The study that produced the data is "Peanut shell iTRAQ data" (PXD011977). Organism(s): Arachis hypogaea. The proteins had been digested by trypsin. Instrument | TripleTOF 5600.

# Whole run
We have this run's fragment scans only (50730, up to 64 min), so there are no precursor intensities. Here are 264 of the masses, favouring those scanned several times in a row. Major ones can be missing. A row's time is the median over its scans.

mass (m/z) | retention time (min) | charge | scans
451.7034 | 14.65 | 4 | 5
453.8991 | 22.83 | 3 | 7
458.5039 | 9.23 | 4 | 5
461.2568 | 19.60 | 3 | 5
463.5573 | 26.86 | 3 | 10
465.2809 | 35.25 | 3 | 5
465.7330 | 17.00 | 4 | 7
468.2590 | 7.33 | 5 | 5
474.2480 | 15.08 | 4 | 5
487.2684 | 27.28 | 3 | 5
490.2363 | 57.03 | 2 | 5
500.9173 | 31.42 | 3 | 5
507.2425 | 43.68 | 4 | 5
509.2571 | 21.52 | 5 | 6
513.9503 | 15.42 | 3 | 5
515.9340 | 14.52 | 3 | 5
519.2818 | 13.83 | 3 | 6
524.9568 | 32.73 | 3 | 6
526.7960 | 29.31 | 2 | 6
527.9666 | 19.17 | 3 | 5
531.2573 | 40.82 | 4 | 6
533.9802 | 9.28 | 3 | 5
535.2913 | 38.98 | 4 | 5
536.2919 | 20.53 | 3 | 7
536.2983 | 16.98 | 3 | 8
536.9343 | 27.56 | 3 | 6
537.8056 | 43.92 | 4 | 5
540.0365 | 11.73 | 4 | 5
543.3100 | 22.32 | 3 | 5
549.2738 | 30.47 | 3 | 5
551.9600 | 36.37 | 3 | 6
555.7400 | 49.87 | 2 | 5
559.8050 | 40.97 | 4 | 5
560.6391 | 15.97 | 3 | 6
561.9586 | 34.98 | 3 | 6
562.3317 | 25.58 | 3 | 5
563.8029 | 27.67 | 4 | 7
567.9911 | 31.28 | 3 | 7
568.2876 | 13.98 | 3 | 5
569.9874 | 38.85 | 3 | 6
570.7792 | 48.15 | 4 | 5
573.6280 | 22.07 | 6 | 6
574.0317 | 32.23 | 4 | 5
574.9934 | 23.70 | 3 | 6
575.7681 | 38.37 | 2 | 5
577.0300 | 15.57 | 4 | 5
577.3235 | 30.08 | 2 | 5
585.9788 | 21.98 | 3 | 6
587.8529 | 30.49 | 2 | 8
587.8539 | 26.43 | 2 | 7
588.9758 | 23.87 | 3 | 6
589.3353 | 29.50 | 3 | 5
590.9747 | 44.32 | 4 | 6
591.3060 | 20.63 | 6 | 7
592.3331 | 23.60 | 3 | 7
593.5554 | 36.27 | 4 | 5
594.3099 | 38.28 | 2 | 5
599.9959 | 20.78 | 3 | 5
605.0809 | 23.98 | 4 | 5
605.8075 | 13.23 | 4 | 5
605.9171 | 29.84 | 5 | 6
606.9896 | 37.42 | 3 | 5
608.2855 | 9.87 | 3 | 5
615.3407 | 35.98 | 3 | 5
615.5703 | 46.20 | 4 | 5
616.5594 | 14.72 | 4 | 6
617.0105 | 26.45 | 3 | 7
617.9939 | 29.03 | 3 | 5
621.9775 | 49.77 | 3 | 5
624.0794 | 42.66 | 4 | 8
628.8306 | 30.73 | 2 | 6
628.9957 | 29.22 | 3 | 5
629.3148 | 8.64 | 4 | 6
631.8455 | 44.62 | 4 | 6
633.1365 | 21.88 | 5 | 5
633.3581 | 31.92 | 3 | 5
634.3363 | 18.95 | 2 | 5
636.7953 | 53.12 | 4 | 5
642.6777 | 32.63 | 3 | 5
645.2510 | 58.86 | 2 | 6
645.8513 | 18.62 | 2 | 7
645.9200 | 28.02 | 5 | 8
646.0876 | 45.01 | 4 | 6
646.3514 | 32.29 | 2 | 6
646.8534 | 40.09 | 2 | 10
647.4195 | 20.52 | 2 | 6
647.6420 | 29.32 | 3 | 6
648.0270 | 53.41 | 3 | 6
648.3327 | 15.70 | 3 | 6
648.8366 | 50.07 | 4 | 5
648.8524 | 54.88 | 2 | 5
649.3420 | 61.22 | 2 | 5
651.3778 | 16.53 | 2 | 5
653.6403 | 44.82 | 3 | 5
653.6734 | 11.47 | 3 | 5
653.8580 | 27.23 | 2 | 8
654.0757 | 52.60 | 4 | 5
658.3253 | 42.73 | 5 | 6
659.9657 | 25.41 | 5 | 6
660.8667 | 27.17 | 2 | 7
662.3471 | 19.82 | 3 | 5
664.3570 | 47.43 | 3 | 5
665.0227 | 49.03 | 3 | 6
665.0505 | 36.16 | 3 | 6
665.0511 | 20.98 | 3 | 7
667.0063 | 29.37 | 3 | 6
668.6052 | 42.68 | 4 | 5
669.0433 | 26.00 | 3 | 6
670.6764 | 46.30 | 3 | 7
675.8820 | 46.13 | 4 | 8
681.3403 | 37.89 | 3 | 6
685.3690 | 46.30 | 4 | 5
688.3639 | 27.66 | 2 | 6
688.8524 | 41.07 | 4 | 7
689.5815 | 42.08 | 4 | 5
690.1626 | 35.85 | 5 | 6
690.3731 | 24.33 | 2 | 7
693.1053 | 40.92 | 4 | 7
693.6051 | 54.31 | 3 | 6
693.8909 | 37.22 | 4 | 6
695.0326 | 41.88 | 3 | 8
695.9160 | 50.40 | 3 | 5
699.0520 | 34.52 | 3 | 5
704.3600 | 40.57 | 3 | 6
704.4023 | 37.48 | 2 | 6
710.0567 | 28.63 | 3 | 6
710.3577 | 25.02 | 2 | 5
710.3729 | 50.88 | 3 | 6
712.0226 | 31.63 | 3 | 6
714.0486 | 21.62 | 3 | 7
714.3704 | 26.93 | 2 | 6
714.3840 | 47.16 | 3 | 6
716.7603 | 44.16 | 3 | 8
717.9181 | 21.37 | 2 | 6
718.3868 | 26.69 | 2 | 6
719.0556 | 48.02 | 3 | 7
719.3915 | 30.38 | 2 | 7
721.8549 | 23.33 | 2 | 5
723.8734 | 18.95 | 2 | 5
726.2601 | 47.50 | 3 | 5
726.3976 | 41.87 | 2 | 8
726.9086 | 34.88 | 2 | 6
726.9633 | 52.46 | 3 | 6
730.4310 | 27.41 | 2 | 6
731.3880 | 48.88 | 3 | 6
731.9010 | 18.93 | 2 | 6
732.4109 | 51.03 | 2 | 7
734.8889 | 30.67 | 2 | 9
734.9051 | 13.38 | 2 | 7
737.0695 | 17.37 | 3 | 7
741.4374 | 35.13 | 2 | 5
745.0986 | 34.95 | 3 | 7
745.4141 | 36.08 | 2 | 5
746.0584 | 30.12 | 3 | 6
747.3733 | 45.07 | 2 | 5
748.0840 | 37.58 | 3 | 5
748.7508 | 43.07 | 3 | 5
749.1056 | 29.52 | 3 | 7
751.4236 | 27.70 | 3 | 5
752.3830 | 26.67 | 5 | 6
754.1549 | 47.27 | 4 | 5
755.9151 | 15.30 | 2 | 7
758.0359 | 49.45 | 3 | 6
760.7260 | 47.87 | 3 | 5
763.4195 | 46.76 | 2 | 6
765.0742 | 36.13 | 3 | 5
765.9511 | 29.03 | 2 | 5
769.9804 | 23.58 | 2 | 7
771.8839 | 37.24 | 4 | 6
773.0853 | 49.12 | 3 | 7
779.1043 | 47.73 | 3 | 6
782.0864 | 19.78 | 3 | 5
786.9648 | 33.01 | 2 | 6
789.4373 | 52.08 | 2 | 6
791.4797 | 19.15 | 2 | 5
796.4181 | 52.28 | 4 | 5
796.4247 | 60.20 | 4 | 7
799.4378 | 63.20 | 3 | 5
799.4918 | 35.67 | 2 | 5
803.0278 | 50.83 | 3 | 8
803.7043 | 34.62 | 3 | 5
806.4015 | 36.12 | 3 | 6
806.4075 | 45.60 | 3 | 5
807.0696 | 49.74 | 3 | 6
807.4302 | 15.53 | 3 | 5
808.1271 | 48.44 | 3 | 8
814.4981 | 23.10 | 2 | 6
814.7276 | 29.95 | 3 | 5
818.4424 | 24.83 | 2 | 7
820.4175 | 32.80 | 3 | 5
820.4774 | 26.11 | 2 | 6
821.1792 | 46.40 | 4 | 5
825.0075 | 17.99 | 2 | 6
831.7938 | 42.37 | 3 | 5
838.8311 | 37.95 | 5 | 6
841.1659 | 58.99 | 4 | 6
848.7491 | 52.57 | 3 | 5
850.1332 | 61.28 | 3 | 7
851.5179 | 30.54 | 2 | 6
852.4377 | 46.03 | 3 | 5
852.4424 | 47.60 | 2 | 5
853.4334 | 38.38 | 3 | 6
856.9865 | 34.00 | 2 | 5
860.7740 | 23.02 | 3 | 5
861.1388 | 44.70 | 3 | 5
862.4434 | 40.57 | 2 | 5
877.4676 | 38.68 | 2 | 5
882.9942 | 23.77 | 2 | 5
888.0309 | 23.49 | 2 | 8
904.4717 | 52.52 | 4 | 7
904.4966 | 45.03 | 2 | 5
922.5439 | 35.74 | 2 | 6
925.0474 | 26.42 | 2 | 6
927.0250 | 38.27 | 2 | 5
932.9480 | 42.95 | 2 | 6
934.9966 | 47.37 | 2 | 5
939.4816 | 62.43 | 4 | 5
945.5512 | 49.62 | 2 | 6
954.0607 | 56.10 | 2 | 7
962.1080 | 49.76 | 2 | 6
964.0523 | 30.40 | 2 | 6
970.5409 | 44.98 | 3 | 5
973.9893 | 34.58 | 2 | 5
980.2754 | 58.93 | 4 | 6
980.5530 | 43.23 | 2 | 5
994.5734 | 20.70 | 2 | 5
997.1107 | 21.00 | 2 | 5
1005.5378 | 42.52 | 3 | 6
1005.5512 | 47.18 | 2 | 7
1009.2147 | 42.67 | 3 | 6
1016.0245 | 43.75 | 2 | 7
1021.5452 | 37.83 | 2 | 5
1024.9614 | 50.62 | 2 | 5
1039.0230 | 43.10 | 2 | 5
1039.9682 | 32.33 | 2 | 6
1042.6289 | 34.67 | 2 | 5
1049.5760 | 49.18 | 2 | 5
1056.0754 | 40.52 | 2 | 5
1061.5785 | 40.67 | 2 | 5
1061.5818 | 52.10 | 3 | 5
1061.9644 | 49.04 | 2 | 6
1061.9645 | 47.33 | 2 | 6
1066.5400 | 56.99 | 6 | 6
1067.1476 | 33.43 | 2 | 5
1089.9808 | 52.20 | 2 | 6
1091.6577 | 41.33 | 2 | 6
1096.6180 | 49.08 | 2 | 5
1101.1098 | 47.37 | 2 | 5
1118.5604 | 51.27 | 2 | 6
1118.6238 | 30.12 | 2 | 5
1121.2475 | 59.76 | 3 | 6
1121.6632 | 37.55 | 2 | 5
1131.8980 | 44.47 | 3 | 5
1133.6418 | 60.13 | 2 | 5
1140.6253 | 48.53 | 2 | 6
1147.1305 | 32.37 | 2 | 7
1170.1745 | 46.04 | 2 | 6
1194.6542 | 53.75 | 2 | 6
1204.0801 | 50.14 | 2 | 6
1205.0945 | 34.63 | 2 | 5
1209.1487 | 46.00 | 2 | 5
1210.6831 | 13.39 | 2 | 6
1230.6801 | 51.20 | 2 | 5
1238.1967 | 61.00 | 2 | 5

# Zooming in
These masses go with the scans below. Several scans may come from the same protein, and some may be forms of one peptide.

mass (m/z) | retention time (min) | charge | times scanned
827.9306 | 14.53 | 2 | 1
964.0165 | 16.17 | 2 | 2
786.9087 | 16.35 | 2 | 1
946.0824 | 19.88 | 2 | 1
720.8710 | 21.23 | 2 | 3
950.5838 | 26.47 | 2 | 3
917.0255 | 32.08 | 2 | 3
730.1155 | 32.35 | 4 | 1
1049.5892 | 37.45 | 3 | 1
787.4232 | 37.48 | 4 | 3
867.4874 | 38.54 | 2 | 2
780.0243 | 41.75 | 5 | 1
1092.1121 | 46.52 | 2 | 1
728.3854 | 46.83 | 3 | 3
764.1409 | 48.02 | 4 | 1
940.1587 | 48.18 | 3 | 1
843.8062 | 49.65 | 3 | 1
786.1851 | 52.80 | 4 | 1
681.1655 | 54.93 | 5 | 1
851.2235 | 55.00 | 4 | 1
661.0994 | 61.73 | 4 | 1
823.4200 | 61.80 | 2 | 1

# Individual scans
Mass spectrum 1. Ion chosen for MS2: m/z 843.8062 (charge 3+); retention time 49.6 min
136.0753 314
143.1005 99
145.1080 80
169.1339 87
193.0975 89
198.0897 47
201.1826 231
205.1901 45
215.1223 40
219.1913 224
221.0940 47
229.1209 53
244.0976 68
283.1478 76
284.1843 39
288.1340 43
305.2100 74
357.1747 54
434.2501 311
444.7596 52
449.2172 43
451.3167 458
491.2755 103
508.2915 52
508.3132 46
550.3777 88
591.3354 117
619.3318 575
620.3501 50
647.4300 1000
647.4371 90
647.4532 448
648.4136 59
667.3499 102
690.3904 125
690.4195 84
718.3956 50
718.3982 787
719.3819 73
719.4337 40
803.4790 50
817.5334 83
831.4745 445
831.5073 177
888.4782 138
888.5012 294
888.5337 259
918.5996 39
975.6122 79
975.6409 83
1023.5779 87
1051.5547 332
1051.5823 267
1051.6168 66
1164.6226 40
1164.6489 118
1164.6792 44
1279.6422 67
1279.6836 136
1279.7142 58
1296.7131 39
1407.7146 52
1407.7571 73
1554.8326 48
Ions assigned: b4 718.3982, b3 619.3318, y1 451.3167, b5 831.4745, immonium Y 136.0753, b1 434.2501, b6 888.5012, b7 1051.5823, b9 1279.6836, b8 1164.6489, a3 591.3354, b2 491.2755, y3 647.4371, y2 550.3777, a7 1023.5779, y5 817.5334, y7 975.6122, cleaved tag 305.2100, b10 1407.7571, internal-LDQ 357.1747, b11 1554.8326, y6 918.5996
Top hit: (itraq8)-EGQVIGYLDQFGTGLPVK(itraq8) (0.99)

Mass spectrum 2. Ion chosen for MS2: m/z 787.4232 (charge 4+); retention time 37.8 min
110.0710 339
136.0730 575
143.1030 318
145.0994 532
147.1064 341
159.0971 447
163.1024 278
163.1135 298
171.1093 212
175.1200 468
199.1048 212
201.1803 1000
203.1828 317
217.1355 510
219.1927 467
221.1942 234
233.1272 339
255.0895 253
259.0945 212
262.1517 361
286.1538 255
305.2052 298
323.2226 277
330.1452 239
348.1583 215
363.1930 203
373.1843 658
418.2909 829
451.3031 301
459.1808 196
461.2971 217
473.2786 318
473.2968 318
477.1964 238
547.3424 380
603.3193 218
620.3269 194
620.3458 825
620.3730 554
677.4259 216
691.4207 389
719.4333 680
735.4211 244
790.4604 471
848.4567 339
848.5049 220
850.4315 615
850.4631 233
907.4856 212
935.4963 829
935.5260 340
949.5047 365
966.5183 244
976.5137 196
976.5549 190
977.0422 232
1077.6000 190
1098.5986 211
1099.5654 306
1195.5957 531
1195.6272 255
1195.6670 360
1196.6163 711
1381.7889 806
Ions assigned: b1 418.2909, y8 935.4963, y5 620.3458, b7 1381.7889, y6 719.4333, internal-PFQ 373.1843, b5 850.4315, immonium Y 136.0730, y10 1195.5957, b9^2 790.4604, y1 175.1200, b7^2 691.4207, b2 547.3424, b6 949.5047, y7 848.4567, y4 473.2786, y2-NH3 286.1538, b4 735.4211, internal-PYSE 477.1964, y5-NH3 603.3193, b12^2 976.5549
Top hit: (itraq8)-IETSDVK(itraq8)PTPFQPYSEVFGIQR (0.99)

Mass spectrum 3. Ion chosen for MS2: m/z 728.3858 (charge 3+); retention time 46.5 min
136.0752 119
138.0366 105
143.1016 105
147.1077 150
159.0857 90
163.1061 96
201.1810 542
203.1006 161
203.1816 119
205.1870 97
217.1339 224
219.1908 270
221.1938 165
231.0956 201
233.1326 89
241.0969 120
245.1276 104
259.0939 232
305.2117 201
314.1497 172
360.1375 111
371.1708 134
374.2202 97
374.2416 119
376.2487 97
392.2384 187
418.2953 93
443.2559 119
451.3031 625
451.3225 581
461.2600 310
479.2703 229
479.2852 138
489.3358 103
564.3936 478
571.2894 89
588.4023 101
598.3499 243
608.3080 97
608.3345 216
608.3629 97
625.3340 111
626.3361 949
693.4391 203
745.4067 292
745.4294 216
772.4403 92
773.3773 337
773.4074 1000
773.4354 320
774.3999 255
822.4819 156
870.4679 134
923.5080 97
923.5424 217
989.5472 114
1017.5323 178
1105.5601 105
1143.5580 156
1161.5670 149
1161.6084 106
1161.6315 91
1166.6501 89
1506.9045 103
Ions assigned: b4 773.4074, b3 626.3361, y1 451.3225, y2 564.3936, b2-H2O 461.2600, a3 598.3499, b2 479.2703, internal-FP-CO 217.1339, y5 923.5424, b3-H2O 608.3345, y3 693.4391, internal-TE 231.0956, cleaved tag 305.2117, b1 392.2384, b6 1017.5323, internal-TE-CO 203.1006, y4 822.4819, b8-H2O 1143.5580, b5 870.4679, internal-TEE 360.1375, b8 1161.6084, internal-FP 245.1276, y8 1166.6501
Top hit: (itraq8)-SSFFPFSGVTEELK(itraq8) (0.99)

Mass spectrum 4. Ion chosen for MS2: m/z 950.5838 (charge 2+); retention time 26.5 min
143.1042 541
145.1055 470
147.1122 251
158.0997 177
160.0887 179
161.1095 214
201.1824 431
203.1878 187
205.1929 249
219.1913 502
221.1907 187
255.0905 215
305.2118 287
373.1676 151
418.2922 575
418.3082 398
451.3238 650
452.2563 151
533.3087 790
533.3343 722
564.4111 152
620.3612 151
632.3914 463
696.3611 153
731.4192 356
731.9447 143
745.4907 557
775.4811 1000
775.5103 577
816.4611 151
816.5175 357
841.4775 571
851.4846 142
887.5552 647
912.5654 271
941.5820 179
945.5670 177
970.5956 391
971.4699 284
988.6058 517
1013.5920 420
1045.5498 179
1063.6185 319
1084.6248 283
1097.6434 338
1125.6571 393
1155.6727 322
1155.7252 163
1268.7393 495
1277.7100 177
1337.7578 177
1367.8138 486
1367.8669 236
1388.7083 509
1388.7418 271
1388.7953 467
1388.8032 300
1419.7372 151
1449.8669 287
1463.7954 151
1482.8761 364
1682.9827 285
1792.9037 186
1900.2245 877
Ions assigned: b2 533.3343, y1 451.3238, b6 887.5552, y4 775.5103, b1 418.2922, b4 745.4907, b7 988.6058, y9 1268.7393, y10 1367.8138, b3 632.3914, y6 1013.5920, b8 1125.6571, b7-H2O 970.5956, y11 1482.8761, b5 816.5175, y8 1155.6727, cleaved tag 305.2118, b11 1449.8669, y7 1084.6248, y5 912.5654, precursor-H2O^2 941.5820, y2 564.4111
Top hit: (itraq8)-LDVLAATHPNLK(itraq8) (0.99)

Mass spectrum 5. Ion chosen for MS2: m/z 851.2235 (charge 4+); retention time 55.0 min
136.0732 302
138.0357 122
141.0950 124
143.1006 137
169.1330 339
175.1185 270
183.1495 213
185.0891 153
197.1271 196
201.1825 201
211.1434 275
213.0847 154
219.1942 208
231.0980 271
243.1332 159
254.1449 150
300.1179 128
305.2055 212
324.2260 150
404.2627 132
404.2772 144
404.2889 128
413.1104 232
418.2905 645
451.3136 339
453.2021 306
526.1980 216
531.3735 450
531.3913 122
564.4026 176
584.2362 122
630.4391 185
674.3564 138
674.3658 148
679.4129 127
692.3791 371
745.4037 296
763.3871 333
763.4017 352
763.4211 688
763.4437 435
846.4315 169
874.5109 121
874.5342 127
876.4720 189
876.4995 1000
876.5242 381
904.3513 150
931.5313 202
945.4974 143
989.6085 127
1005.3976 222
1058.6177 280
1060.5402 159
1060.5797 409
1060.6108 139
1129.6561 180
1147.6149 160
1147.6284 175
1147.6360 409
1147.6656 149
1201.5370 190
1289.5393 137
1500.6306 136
Ions assigned: b1 418.2905, b2 531.3735, y11-H2O^2 763.4437, y7 1147.6360, b7 1060.5797, y1 451.3136, immonium Y 136.0732, b6 931.5313, b3 630.4391, y2 564.4026, internal-PLI 324.2260, y3 679.4129, b5 874.5109
Top hit: (itraq8)-LLVEDGEPVGYGDPLIAVLPSFHDIK(itraq8) (0.90)

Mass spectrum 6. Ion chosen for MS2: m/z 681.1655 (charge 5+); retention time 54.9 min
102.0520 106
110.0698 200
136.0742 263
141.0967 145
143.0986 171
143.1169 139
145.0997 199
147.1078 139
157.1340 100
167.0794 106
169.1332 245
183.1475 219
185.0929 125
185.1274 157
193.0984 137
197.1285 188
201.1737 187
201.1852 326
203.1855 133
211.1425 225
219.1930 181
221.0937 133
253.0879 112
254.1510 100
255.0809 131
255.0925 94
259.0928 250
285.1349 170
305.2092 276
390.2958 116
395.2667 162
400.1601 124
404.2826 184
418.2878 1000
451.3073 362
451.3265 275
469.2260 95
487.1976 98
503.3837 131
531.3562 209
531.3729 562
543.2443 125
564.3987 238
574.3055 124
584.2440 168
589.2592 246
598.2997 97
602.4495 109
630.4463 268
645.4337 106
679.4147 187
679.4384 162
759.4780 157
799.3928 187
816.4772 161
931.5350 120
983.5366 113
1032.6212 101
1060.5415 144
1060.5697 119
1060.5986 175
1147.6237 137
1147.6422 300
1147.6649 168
Same neutral mass as scan 5, at another charge and at about the same time. Recurring here: that scan's b1, b2, b3, b6, b7, y2 and y7.
Ions assigned: b1 418.2878, b2 531.3729, y7 1147.6422, cleaved tag 305.2092, y1 451.3265, b3 630.4463, immonium Y 136.0742, internal-PVGYGD 589.2592, y2 564.3987, immonium H 110.0698, internal-PSFHD 584.2440, y3 679.4384, y4 816.4772, b4 759.4780, a2 503.3837, internal-FHD 400.1601, b6 931.5350, b7 1060.5697, a1 390.2958, a3 602.4495
Top hit: (itraq8)-LLVEDGEPVGYGDPLIAVLPSFHDIK(itraq8) (0.90)

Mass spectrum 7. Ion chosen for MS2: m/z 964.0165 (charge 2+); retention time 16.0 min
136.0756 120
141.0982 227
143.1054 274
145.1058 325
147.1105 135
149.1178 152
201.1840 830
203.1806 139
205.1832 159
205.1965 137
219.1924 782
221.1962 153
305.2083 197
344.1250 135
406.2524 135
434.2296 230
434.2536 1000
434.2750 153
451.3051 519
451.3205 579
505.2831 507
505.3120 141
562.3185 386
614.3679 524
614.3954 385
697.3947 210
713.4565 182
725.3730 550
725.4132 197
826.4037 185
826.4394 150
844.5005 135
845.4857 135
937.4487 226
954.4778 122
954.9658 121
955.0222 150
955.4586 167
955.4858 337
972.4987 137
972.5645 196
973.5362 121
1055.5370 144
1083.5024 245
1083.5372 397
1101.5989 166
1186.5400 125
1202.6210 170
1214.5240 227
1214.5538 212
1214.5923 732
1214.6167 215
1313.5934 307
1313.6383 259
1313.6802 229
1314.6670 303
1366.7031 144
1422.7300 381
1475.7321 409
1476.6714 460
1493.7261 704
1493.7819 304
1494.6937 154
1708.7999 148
Ions assigned: b1 434.2536, y1 451.3205, b4 725.3730, b2 505.2831, b10 1476.6714, y10-H2O 1475.7321, b7 1083.5372, b3 562.3185, y9 1422.7300, precursor-NH3^2 955.4858, y10 1493.7819, b9 1313.6383, b6-H2O 937.4487, b8 1214.5538, y5 972.5645, y3 713.4565, y7 1202.6210, b6 955.4586, y6 1101.5989, b5 826.4394, a7 1055.5370, a1 406.2524, y4 844.5005, immonium Y 136.0756
Top hit: (itraq8)-EAGYTEQMVYK(itraq8) (0.99)

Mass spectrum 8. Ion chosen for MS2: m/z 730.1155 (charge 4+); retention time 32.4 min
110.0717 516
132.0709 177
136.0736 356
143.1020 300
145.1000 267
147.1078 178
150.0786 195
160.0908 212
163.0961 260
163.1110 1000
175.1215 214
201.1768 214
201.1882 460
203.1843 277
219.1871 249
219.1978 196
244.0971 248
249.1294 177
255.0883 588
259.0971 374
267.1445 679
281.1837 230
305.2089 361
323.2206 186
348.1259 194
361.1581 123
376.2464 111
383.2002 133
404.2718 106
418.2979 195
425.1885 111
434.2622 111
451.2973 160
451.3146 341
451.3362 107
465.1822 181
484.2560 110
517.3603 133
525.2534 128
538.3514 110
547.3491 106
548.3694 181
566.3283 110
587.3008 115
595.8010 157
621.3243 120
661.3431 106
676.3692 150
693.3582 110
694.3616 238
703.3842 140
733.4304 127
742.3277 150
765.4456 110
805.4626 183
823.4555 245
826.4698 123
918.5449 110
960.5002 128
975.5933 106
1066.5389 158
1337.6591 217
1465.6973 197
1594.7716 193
Ions assigned: immonium H 110.0717, y1 451.3146, b4 823.4555, b8 1337.6591, b1 418.2979, b10 1594.7716, b7^2 595.8010, b5 960.5002, b2 547.3491
Top hit: (itraq8)-IEFEHTEFEQIEDVSNTNK(itraq8) (0.90)

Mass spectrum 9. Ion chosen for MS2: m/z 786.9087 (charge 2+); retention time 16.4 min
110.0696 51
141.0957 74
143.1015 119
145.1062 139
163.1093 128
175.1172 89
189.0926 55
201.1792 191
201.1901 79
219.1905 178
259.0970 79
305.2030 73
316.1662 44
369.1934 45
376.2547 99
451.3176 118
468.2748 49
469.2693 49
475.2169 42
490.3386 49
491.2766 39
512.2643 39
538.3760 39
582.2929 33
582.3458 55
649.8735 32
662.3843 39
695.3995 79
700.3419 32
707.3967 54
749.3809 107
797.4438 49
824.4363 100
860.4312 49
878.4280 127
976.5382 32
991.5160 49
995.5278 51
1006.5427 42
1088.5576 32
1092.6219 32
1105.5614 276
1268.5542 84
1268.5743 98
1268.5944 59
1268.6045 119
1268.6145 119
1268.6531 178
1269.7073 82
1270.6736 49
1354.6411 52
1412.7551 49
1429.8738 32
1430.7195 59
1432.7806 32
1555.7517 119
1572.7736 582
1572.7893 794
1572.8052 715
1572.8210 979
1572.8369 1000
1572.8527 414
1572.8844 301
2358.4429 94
Ions assigned: precursor 1572.8210, y10 1105.5614, y8 878.4280, y7 749.3809, b4 824.4363, y1 175.1172, b3 695.3995, b9-NH3 1268.5944, b1 468.2748, y9 991.5160
Top hit: (itraq8)-YNLESTGESLR (0.90)

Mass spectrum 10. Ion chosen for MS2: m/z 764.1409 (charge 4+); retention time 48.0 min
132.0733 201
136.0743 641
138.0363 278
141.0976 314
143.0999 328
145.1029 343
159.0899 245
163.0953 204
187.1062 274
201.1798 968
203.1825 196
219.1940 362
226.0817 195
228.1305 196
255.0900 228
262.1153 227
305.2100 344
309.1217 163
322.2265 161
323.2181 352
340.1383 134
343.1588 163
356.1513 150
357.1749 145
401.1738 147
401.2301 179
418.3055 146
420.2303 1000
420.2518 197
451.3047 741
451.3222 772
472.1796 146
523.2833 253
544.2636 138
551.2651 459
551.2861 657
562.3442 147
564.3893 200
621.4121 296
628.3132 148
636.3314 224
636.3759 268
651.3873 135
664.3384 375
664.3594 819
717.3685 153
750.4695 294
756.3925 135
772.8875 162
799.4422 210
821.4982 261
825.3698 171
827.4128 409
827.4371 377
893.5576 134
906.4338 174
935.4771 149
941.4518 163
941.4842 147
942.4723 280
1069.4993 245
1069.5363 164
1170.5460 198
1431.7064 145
Ions assigned: b3 664.3594, y1 451.3222, b2 551.2861, immonium Y 136.0743, b4 827.4371, y3 621.4121, y4 750.4695, a3 636.3759, y5 821.4982, a2 523.2833, a4 799.4422, b6 1069.5363, b5 941.4842, b9 1431.7064
Top hit: (itraq8)-DMLYNQTFNLDQVQFAAEGIK(itraq8) (0.99)

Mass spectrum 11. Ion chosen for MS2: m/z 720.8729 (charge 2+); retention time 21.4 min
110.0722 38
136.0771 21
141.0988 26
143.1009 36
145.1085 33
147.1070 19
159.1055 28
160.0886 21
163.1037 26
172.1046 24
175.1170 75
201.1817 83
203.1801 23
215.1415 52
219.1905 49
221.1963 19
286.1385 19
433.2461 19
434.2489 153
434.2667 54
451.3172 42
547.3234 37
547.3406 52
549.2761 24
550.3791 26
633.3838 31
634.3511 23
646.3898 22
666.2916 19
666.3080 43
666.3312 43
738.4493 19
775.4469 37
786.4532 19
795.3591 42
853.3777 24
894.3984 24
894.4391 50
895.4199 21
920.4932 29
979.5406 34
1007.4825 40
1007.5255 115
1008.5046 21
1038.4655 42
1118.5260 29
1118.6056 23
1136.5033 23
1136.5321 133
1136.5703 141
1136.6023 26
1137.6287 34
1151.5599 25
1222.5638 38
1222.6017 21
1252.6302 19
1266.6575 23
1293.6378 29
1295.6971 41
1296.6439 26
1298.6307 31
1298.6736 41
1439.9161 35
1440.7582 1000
Ions assigned: precursor 1440.7582, b1 434.2489, y9 1007.5255, y1 175.1170, b2 547.3406, y8 894.4391, y6 666.3312, y7 795.3591, b4 775.4469, b6 979.5406, b8 1137.6287, b9 1266.6575
Top hit: (itraq8)-EIVEGFASER (0.99)

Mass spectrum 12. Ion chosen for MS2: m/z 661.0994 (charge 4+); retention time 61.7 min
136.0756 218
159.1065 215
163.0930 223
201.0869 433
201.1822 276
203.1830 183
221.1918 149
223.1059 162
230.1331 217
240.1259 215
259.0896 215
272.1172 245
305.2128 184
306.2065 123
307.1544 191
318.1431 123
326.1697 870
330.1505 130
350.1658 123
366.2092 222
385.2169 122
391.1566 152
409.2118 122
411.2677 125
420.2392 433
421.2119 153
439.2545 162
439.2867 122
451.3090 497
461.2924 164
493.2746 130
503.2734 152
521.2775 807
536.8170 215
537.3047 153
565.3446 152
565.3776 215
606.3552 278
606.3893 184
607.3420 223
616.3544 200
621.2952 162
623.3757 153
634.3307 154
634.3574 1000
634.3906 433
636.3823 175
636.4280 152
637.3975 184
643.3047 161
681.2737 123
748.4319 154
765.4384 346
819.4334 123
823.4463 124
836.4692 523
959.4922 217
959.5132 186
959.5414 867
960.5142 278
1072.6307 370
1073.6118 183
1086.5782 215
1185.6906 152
Ions assigned: internal-PID 326.1697, b6 959.5414, b2 521.2775, y5 836.4692, b1 420.2392, b7 1072.6307, y4 765.4384, immonium Y 136.0756, y7 1086.5782, b3-H2O 616.3544, cleaved tag 305.2128, internal-LPID 439.2545, internal-PIDLLA 623.3757, b2-H2O 503.2734, b8 1185.6906
Top hit: (itraq8)-DTLPIDLLAEAVSYAEANK(itraq8) (0.90)

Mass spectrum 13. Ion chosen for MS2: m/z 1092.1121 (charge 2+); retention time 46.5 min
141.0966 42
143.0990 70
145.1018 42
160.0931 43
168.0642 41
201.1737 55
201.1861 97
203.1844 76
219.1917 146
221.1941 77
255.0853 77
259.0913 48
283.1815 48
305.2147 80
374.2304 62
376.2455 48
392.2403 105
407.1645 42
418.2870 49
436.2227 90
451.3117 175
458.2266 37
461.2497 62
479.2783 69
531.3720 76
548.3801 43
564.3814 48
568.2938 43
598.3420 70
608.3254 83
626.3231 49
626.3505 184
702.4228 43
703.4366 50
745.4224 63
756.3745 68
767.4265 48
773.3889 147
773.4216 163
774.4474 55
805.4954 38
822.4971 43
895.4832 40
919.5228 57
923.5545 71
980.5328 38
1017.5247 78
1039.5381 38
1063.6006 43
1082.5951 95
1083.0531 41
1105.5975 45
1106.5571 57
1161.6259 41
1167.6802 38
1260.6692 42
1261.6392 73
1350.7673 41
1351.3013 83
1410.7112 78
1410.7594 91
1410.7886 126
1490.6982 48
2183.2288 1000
Same neutral mass as scan 3, in a different charge state and at about the same time. Shared peaks include that scan's b1, b2, b3, b4, b6, y1, y4 and y5.
Ions assigned: b3 626.3505, y1 451.3117, b4 773.4216, y10 1410.7886, b1 392.2403, b3-H2O 608.3254, cleaved tag 305.2147, b6 1017.5247, y5 923.5545, a3 598.3420, b2 479.2783, a4 745.4224, y4 822.4971, b9 1260.6692
Top hit: (itraq8)-SSFFPFSGVTEELK(itraq8) (0.99)

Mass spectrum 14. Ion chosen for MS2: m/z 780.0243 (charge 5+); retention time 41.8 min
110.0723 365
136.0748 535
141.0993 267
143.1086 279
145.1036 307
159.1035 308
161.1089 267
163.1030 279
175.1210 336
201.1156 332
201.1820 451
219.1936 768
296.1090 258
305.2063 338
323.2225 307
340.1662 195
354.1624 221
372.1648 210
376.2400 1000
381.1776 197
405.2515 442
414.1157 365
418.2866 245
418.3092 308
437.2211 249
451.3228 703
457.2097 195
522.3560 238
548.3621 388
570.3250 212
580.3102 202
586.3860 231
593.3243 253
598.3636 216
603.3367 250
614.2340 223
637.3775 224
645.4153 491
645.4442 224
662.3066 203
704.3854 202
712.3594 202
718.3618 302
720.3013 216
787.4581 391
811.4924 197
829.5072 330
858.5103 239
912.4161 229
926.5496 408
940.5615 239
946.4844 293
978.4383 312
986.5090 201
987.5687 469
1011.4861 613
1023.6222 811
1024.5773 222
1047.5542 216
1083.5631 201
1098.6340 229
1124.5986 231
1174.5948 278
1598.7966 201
Ions assigned: y7 1023.6222, y1 451.3228, y3 645.4153, b7 987.5687, y6 926.5496, b5 787.4581, y2 548.3621, y5 829.5072, b3 586.3860, y5-H2O 811.4924, internal-EPMV 457.2097
Top hit: (itraq8)-APLSNISPTTPPPIPSEPMVELAAGTPPPSPPK(itraq8) (0.90)

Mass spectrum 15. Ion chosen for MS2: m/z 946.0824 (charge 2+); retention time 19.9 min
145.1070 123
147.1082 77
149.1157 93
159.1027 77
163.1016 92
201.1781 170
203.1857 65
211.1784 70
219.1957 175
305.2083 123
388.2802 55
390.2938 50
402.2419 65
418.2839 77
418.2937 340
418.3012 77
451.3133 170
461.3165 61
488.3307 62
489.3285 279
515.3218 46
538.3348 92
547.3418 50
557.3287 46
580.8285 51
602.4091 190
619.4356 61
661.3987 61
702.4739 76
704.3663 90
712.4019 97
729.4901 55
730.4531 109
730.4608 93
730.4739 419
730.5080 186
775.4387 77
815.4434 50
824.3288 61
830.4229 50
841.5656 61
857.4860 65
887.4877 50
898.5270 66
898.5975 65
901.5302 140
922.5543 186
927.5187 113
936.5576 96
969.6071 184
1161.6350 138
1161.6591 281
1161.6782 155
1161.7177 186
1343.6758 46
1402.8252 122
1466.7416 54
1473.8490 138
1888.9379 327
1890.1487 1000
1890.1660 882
Ions assigned: b4 730.4739, b1 418.2937, b2 489.3285, b3 602.4091, y6 922.5543, b9-H2O 1161.7177, b7 969.6071, y1 451.3133, y9 1161.6782, y12 1473.8490, cleaved tag 305.2083, y11 1402.8252, y4 712.4019, a4 702.4739, a1 390.2938
Top hit: (itraq8)-LALQPAAPLSSSK(itraq8) (0.99)

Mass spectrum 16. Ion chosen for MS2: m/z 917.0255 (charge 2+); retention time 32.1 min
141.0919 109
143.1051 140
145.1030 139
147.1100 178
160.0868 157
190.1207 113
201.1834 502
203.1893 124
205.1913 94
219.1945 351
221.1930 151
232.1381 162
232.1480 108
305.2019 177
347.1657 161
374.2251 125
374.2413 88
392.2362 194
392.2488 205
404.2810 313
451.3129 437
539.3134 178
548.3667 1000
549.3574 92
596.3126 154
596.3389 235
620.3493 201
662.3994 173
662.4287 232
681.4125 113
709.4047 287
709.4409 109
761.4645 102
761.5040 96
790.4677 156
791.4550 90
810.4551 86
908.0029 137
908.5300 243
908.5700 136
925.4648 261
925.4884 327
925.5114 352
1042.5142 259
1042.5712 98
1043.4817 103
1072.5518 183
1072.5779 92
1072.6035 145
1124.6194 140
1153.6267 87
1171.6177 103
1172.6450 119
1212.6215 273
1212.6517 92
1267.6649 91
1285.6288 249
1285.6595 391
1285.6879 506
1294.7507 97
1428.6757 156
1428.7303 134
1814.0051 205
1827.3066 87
Ions assigned: y2 548.3667, y1 451.3129, b9 1285.6595, b6 925.4884, b4 709.4047, y5 908.5300, b3 596.3389, b1 392.2488, b7 1072.5518, b2 539.3134, y3 662.3994, y7 1124.6194, precursor-H2O^2 908.0029, b8 1171.6177, y4 761.4645, y9 1294.7507, b9-H2O 1267.6649, b8-H2O 1153.6267, b5 810.4551
Top hit: (itraq8)-SFGITDFVNPK(itraq8) (0.99)

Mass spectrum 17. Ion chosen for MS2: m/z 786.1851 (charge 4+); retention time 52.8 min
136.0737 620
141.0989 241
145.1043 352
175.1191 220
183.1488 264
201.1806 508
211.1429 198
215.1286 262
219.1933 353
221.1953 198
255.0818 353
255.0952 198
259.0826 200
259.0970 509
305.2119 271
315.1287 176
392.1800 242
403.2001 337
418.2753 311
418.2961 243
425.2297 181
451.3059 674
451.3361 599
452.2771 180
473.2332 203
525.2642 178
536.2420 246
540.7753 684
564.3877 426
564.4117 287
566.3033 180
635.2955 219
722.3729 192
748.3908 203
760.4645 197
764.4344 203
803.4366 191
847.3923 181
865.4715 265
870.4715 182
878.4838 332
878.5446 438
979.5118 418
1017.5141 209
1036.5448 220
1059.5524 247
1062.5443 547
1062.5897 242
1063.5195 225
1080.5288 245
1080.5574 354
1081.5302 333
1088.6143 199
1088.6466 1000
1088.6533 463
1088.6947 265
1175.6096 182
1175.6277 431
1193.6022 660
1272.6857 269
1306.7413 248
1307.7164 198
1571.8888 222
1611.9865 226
Ions assigned: immonium Y 136.0737, b8-H2O 1062.5443, y7 1088.6533, y5 878.5446, b9-H2O 1175.6277, b7 979.5118, b8 1080.5574, y2 564.4117, b6 865.4715, b10 1306.7413, b1 418.2961, b8-NH3 1063.5195
Top hit: (itraq8)-LSGSTDNTLLIGSYLDVPIGQEIK(itraq8) (0.90)

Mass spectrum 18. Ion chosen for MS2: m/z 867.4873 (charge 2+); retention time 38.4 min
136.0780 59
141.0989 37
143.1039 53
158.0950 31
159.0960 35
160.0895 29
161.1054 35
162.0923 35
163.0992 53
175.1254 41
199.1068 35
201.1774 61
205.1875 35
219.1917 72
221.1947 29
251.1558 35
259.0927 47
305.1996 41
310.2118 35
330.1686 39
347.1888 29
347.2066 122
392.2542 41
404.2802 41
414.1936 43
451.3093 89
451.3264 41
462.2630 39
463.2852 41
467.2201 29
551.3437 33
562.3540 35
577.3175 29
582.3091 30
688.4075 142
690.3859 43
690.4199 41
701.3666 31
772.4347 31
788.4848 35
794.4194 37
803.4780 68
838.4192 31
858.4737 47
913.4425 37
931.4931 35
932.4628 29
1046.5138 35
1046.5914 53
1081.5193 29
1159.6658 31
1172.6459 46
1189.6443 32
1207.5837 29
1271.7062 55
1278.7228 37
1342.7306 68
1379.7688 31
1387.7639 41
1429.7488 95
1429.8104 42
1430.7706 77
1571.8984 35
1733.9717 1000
Ions assigned: y6 688.4075, y3 347.2066, y12 1342.7306, b5 803.4780, y11 1271.7062, b7 1046.5914, precursor-H2O^2 858.4737, y10 1172.6459, b2 463.2852, b4 690.4199, b1 392.2542, b10 1387.7639, b3 562.3540, y8 931.4931, y1-NH3 158.0950, b8 1159.6658
Top hit: (itraq8)-SAVQLQDLLDATR (0.99)

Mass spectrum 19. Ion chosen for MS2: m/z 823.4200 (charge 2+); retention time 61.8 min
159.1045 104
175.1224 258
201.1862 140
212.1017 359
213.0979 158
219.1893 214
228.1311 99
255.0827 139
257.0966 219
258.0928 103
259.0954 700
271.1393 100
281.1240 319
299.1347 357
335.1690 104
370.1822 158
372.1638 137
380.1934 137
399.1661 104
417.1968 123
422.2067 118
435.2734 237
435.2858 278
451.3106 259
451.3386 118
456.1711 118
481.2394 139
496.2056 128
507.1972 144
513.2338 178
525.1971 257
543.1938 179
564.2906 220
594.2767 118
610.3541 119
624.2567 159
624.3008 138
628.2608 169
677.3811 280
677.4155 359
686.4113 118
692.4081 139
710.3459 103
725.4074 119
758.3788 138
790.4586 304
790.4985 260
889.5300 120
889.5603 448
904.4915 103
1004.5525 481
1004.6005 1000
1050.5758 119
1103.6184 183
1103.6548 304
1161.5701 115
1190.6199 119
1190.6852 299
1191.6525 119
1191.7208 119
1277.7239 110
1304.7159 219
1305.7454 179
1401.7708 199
Ions assigned: y7 889.5603, internal-PNS 299.1347, internal-PNS-H2O 281.1240, y9 1103.6548, y10 1190.6852, y1 175.1224, b5-H2O 525.1971, y3 435.2734, y11 1304.7159, y12 1401.7708, b5 543.1938, internal-PNSVD 513.2338, b6-H2O 624.2567, b4 456.1711
Top hit: (ac)-SDPNSVDVILEFLR (0.99)

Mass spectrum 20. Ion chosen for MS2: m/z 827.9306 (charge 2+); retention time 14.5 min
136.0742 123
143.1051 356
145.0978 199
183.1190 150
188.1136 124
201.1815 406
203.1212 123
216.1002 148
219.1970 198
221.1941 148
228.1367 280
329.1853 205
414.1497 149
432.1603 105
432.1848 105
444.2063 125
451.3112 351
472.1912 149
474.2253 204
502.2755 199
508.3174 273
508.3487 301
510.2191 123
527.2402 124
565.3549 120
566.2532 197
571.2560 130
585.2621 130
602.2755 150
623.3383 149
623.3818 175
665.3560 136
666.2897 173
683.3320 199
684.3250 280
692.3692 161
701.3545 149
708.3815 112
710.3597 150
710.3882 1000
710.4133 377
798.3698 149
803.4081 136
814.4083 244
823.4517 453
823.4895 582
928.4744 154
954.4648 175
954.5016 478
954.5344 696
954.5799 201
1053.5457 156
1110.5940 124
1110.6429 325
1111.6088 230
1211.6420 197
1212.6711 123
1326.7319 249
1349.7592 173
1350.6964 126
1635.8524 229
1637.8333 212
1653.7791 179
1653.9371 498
Ions assigned: y4 710.3882, y6 954.5344, y5 823.4895, y1 451.3112, y2 508.3487, b2 228.1367, b7-NH3 684.3250, b3 329.1853, b7-H2O 683.3320, y9 1211.6420, b6 602.2755, b7 701.3545, b6-NH3 585.2621, b4 444.2063, y8 1110.5940, b5-H2O 527.2402
Top hit: LNTDTGVMLSDGK(itraq8) (0.99)

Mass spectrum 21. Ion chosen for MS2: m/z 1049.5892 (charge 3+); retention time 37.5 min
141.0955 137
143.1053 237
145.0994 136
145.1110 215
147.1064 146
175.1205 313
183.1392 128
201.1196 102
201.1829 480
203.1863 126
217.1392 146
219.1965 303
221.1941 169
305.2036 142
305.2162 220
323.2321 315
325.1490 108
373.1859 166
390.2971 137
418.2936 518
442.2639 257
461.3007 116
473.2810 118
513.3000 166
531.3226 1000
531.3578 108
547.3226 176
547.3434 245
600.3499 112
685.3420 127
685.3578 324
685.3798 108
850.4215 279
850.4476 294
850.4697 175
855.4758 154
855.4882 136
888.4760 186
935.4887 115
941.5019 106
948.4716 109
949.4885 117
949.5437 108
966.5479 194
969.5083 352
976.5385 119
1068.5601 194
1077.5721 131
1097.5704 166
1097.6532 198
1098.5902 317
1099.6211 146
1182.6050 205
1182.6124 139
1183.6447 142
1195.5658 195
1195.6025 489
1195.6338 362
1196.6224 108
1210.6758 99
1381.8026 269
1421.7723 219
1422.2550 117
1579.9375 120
Same neutral mass as scan 2, in a different charge state and at about the same time. Recurring here: scan 2's b2, b5, b7, b12^2, y1, y4, y8 and y10.
Ions assigned: b1 418.2936, y10 1195.6025, y1 175.1205, b5 850.4476, b7 1381.8026, b2 547.3434, internal-PFQ 373.1859, y16^2 1099.6211, a1 390.2971, b9 1579.9375, b12^2 976.5385, y4 473.2810, y8 935.4887
Top hit: (itraq8)-IETSDVK(itraq8)PTPFQPYSEVFGIQR (0.90)

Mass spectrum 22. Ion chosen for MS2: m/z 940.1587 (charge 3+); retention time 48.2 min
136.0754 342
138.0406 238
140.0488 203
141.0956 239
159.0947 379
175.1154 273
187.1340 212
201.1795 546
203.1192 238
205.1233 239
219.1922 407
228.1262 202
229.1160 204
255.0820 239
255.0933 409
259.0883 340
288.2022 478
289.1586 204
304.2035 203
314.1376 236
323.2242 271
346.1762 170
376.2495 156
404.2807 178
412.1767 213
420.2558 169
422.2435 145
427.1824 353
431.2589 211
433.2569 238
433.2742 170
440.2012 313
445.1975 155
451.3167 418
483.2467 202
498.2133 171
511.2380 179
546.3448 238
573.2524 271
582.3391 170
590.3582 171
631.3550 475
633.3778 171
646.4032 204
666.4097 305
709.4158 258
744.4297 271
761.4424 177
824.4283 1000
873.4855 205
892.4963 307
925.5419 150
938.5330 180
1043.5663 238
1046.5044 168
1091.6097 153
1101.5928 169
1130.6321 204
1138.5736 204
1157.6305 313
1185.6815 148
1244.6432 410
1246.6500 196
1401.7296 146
Ions assigned: y6 631.3550, y12 1244.6432, immonium Y 136.0754, b7 1157.6305, y7 744.4297, b3 709.4158, b2 546.3448, y10 1043.5663, y8 873.4855, y11 1130.6321, y2 289.1586, b1 433.2742, y20-NH3^2 1046.5044
Top hit: (itraq8)-QIYDIYGMEGVNSGLELGATLNR via the M+1 peak (0.95); (itraq8)-QIYDIYGMEGVN(deam)SGLELGATLNR (0.05)

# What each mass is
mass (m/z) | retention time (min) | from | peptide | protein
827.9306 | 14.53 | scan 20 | LNTDTGVMLSDGK(itraq8) | Alcohol dehydrogenase 1 (A0A444Y8L6)
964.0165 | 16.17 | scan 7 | (itraq8)-EAGYTEQMVYK(itraq8) | NADH-cytochrome b5 reductase (A0A444WXE2)
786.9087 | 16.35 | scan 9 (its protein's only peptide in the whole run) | (itraq8)-YNLESTGESLR | Uncharacterized protein (A0A445CUM7) (rests on one peptide)
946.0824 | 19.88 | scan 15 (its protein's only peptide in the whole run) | (itraq8)-LALQPAAPLSSSK(itraq8) | Protein argonaute (A0A445AA76) (rests on one peptide)
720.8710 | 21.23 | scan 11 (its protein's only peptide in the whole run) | (itraq8)-EIVEGFASER | Haloalkane dehalogenase (A0A444XC47) (rests on one peptide)
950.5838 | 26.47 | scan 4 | (itraq8)-LDVLAATHPNLK(itraq8) | NADH-cytochrome b5 reductase (A0A444WXE2)
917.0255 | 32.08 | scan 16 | (itraq8)-SFGITDFVNPK(itraq8) | Alcohol dehydrogenase 1 (A0A444Y8L6)
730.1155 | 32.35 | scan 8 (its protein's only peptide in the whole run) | (itraq8)-IEFEHTEFEQIEDVSNTNK(itraq8) | Omega-hydroxypalmitate O-feruloyl transferase (A0A444XWG1) (rests on one peptide)
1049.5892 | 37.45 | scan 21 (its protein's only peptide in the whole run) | (itraq8)-IETSDVK(itraq8)PTPFQPYSEVFGIQR | Chlorophyll a-b binding protein, chloroplastic (A0A444X279) (rests on one peptide)
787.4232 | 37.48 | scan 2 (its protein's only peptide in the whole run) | (itraq8)-IETSDVK(itraq8)PTPFQPYSEVFGIQR | Chlorophyll a-b binding protein, chloroplastic (A0A444X279) (rests on one peptide)
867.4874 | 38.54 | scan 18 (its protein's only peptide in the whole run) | (itraq8)-SAVQLQDLLDATR | Inositol hexakisphosphate and diphosphoinositol-pentakisphosphate kinase (A0A445DC04) (rests on one peptide)
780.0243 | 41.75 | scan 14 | (itraq8)-APLSNISPTTPPPIPSEPMVELAAGTPPPSPPK(itraq8) | Lipoyl-binding domain-containing protein (A0A444X1X5)
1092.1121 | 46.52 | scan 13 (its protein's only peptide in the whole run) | (itraq8)-SSFFPFSGVTEELK(itraq8) | Gfo/Idh/MocA-like oxidoreductase N-terminal domain-containing protein (A0A445A4K3) (rests on one peptide)
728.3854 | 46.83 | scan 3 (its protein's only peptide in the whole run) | (itraq8)-SSFFPFSGVTEELK(itraq8) | Gfo/Idh/MocA-like oxidoreductase N-terminal domain-containing protein (A0A445A4K3) (rests on one peptide)
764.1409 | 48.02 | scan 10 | (itraq8)-DMLYNQTFNLDQVQFAAEGIK(itraq8) | Charged multivesicular body protein (A0A445BGU2)
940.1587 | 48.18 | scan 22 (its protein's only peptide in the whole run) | (itraq8)-QIYDIYGMEGVNSGLELGATLNR via the M+1 peak | J domain-containing protein (A0A445D6P8) (rests on one peptide)
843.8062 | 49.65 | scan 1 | (itraq8)-EGQVIGYLDQFGTGLPVK(itraq8) | Lipoyl-binding domain-containing protein (A0A444X1X5)
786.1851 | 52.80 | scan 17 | (itraq8)-LSGSTDNTLLIGSYLDVPIGQEIK(itraq8) | Protein kinase domain-containing protein (A0A444Z1Q0)
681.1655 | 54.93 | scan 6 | (itraq8)-LLVEDGEPVGYGDPLIAVLPSFHDIK(itraq8) | Lipoyl-binding domain-containing protein (A0A444X1X5)
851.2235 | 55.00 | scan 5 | (itraq8)-LLVEDGEPVGYGDPLIAVLPSFHDIK(itraq8) | Lipoyl-binding domain-containing protein (A0A444X1X5)
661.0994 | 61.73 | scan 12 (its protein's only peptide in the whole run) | (itraq8)-DTLPIDLLAEAVSYAEANK(itraq8) | USP domain-containing protein (A0A445B094) (rests on one peptide)
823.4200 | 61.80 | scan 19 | (ac)-SDPNSVDVILEFLR | Protein kinase domain-containing protein (A0A444Z1Q0)

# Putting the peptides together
- Scans 1, 5, 6 and 14: 3 peptides of Lipoyl-binding domain-containing protein (Ahy_B10g102348, A0A444X1X5). These scans cover residues 140-172, 237-254 and 264-289 of its 289 residues.
- Scans 4 and 7: 2 peptides of NADH-cytochrome b5 reductase (Ahy_B10g100658, A0A444WXE2). These scans cover residues 245-256 and 324-334 of its 335 residues.
- Scans 16 and 20: 2 peptides of Alcohol dehydrogenase 1 (Ahy_B08g094338, A0A444Y8L6). These scans cover residues 121-133 and 240-250 of its 382 residues.
- Scans 17 and 19: 2 peptides of Protein kinase domain-containing protein (Ahy_B05g075649, A0A444Z1Q0). These scans cover residues 2-15 and 377-400 of its 1186 residues.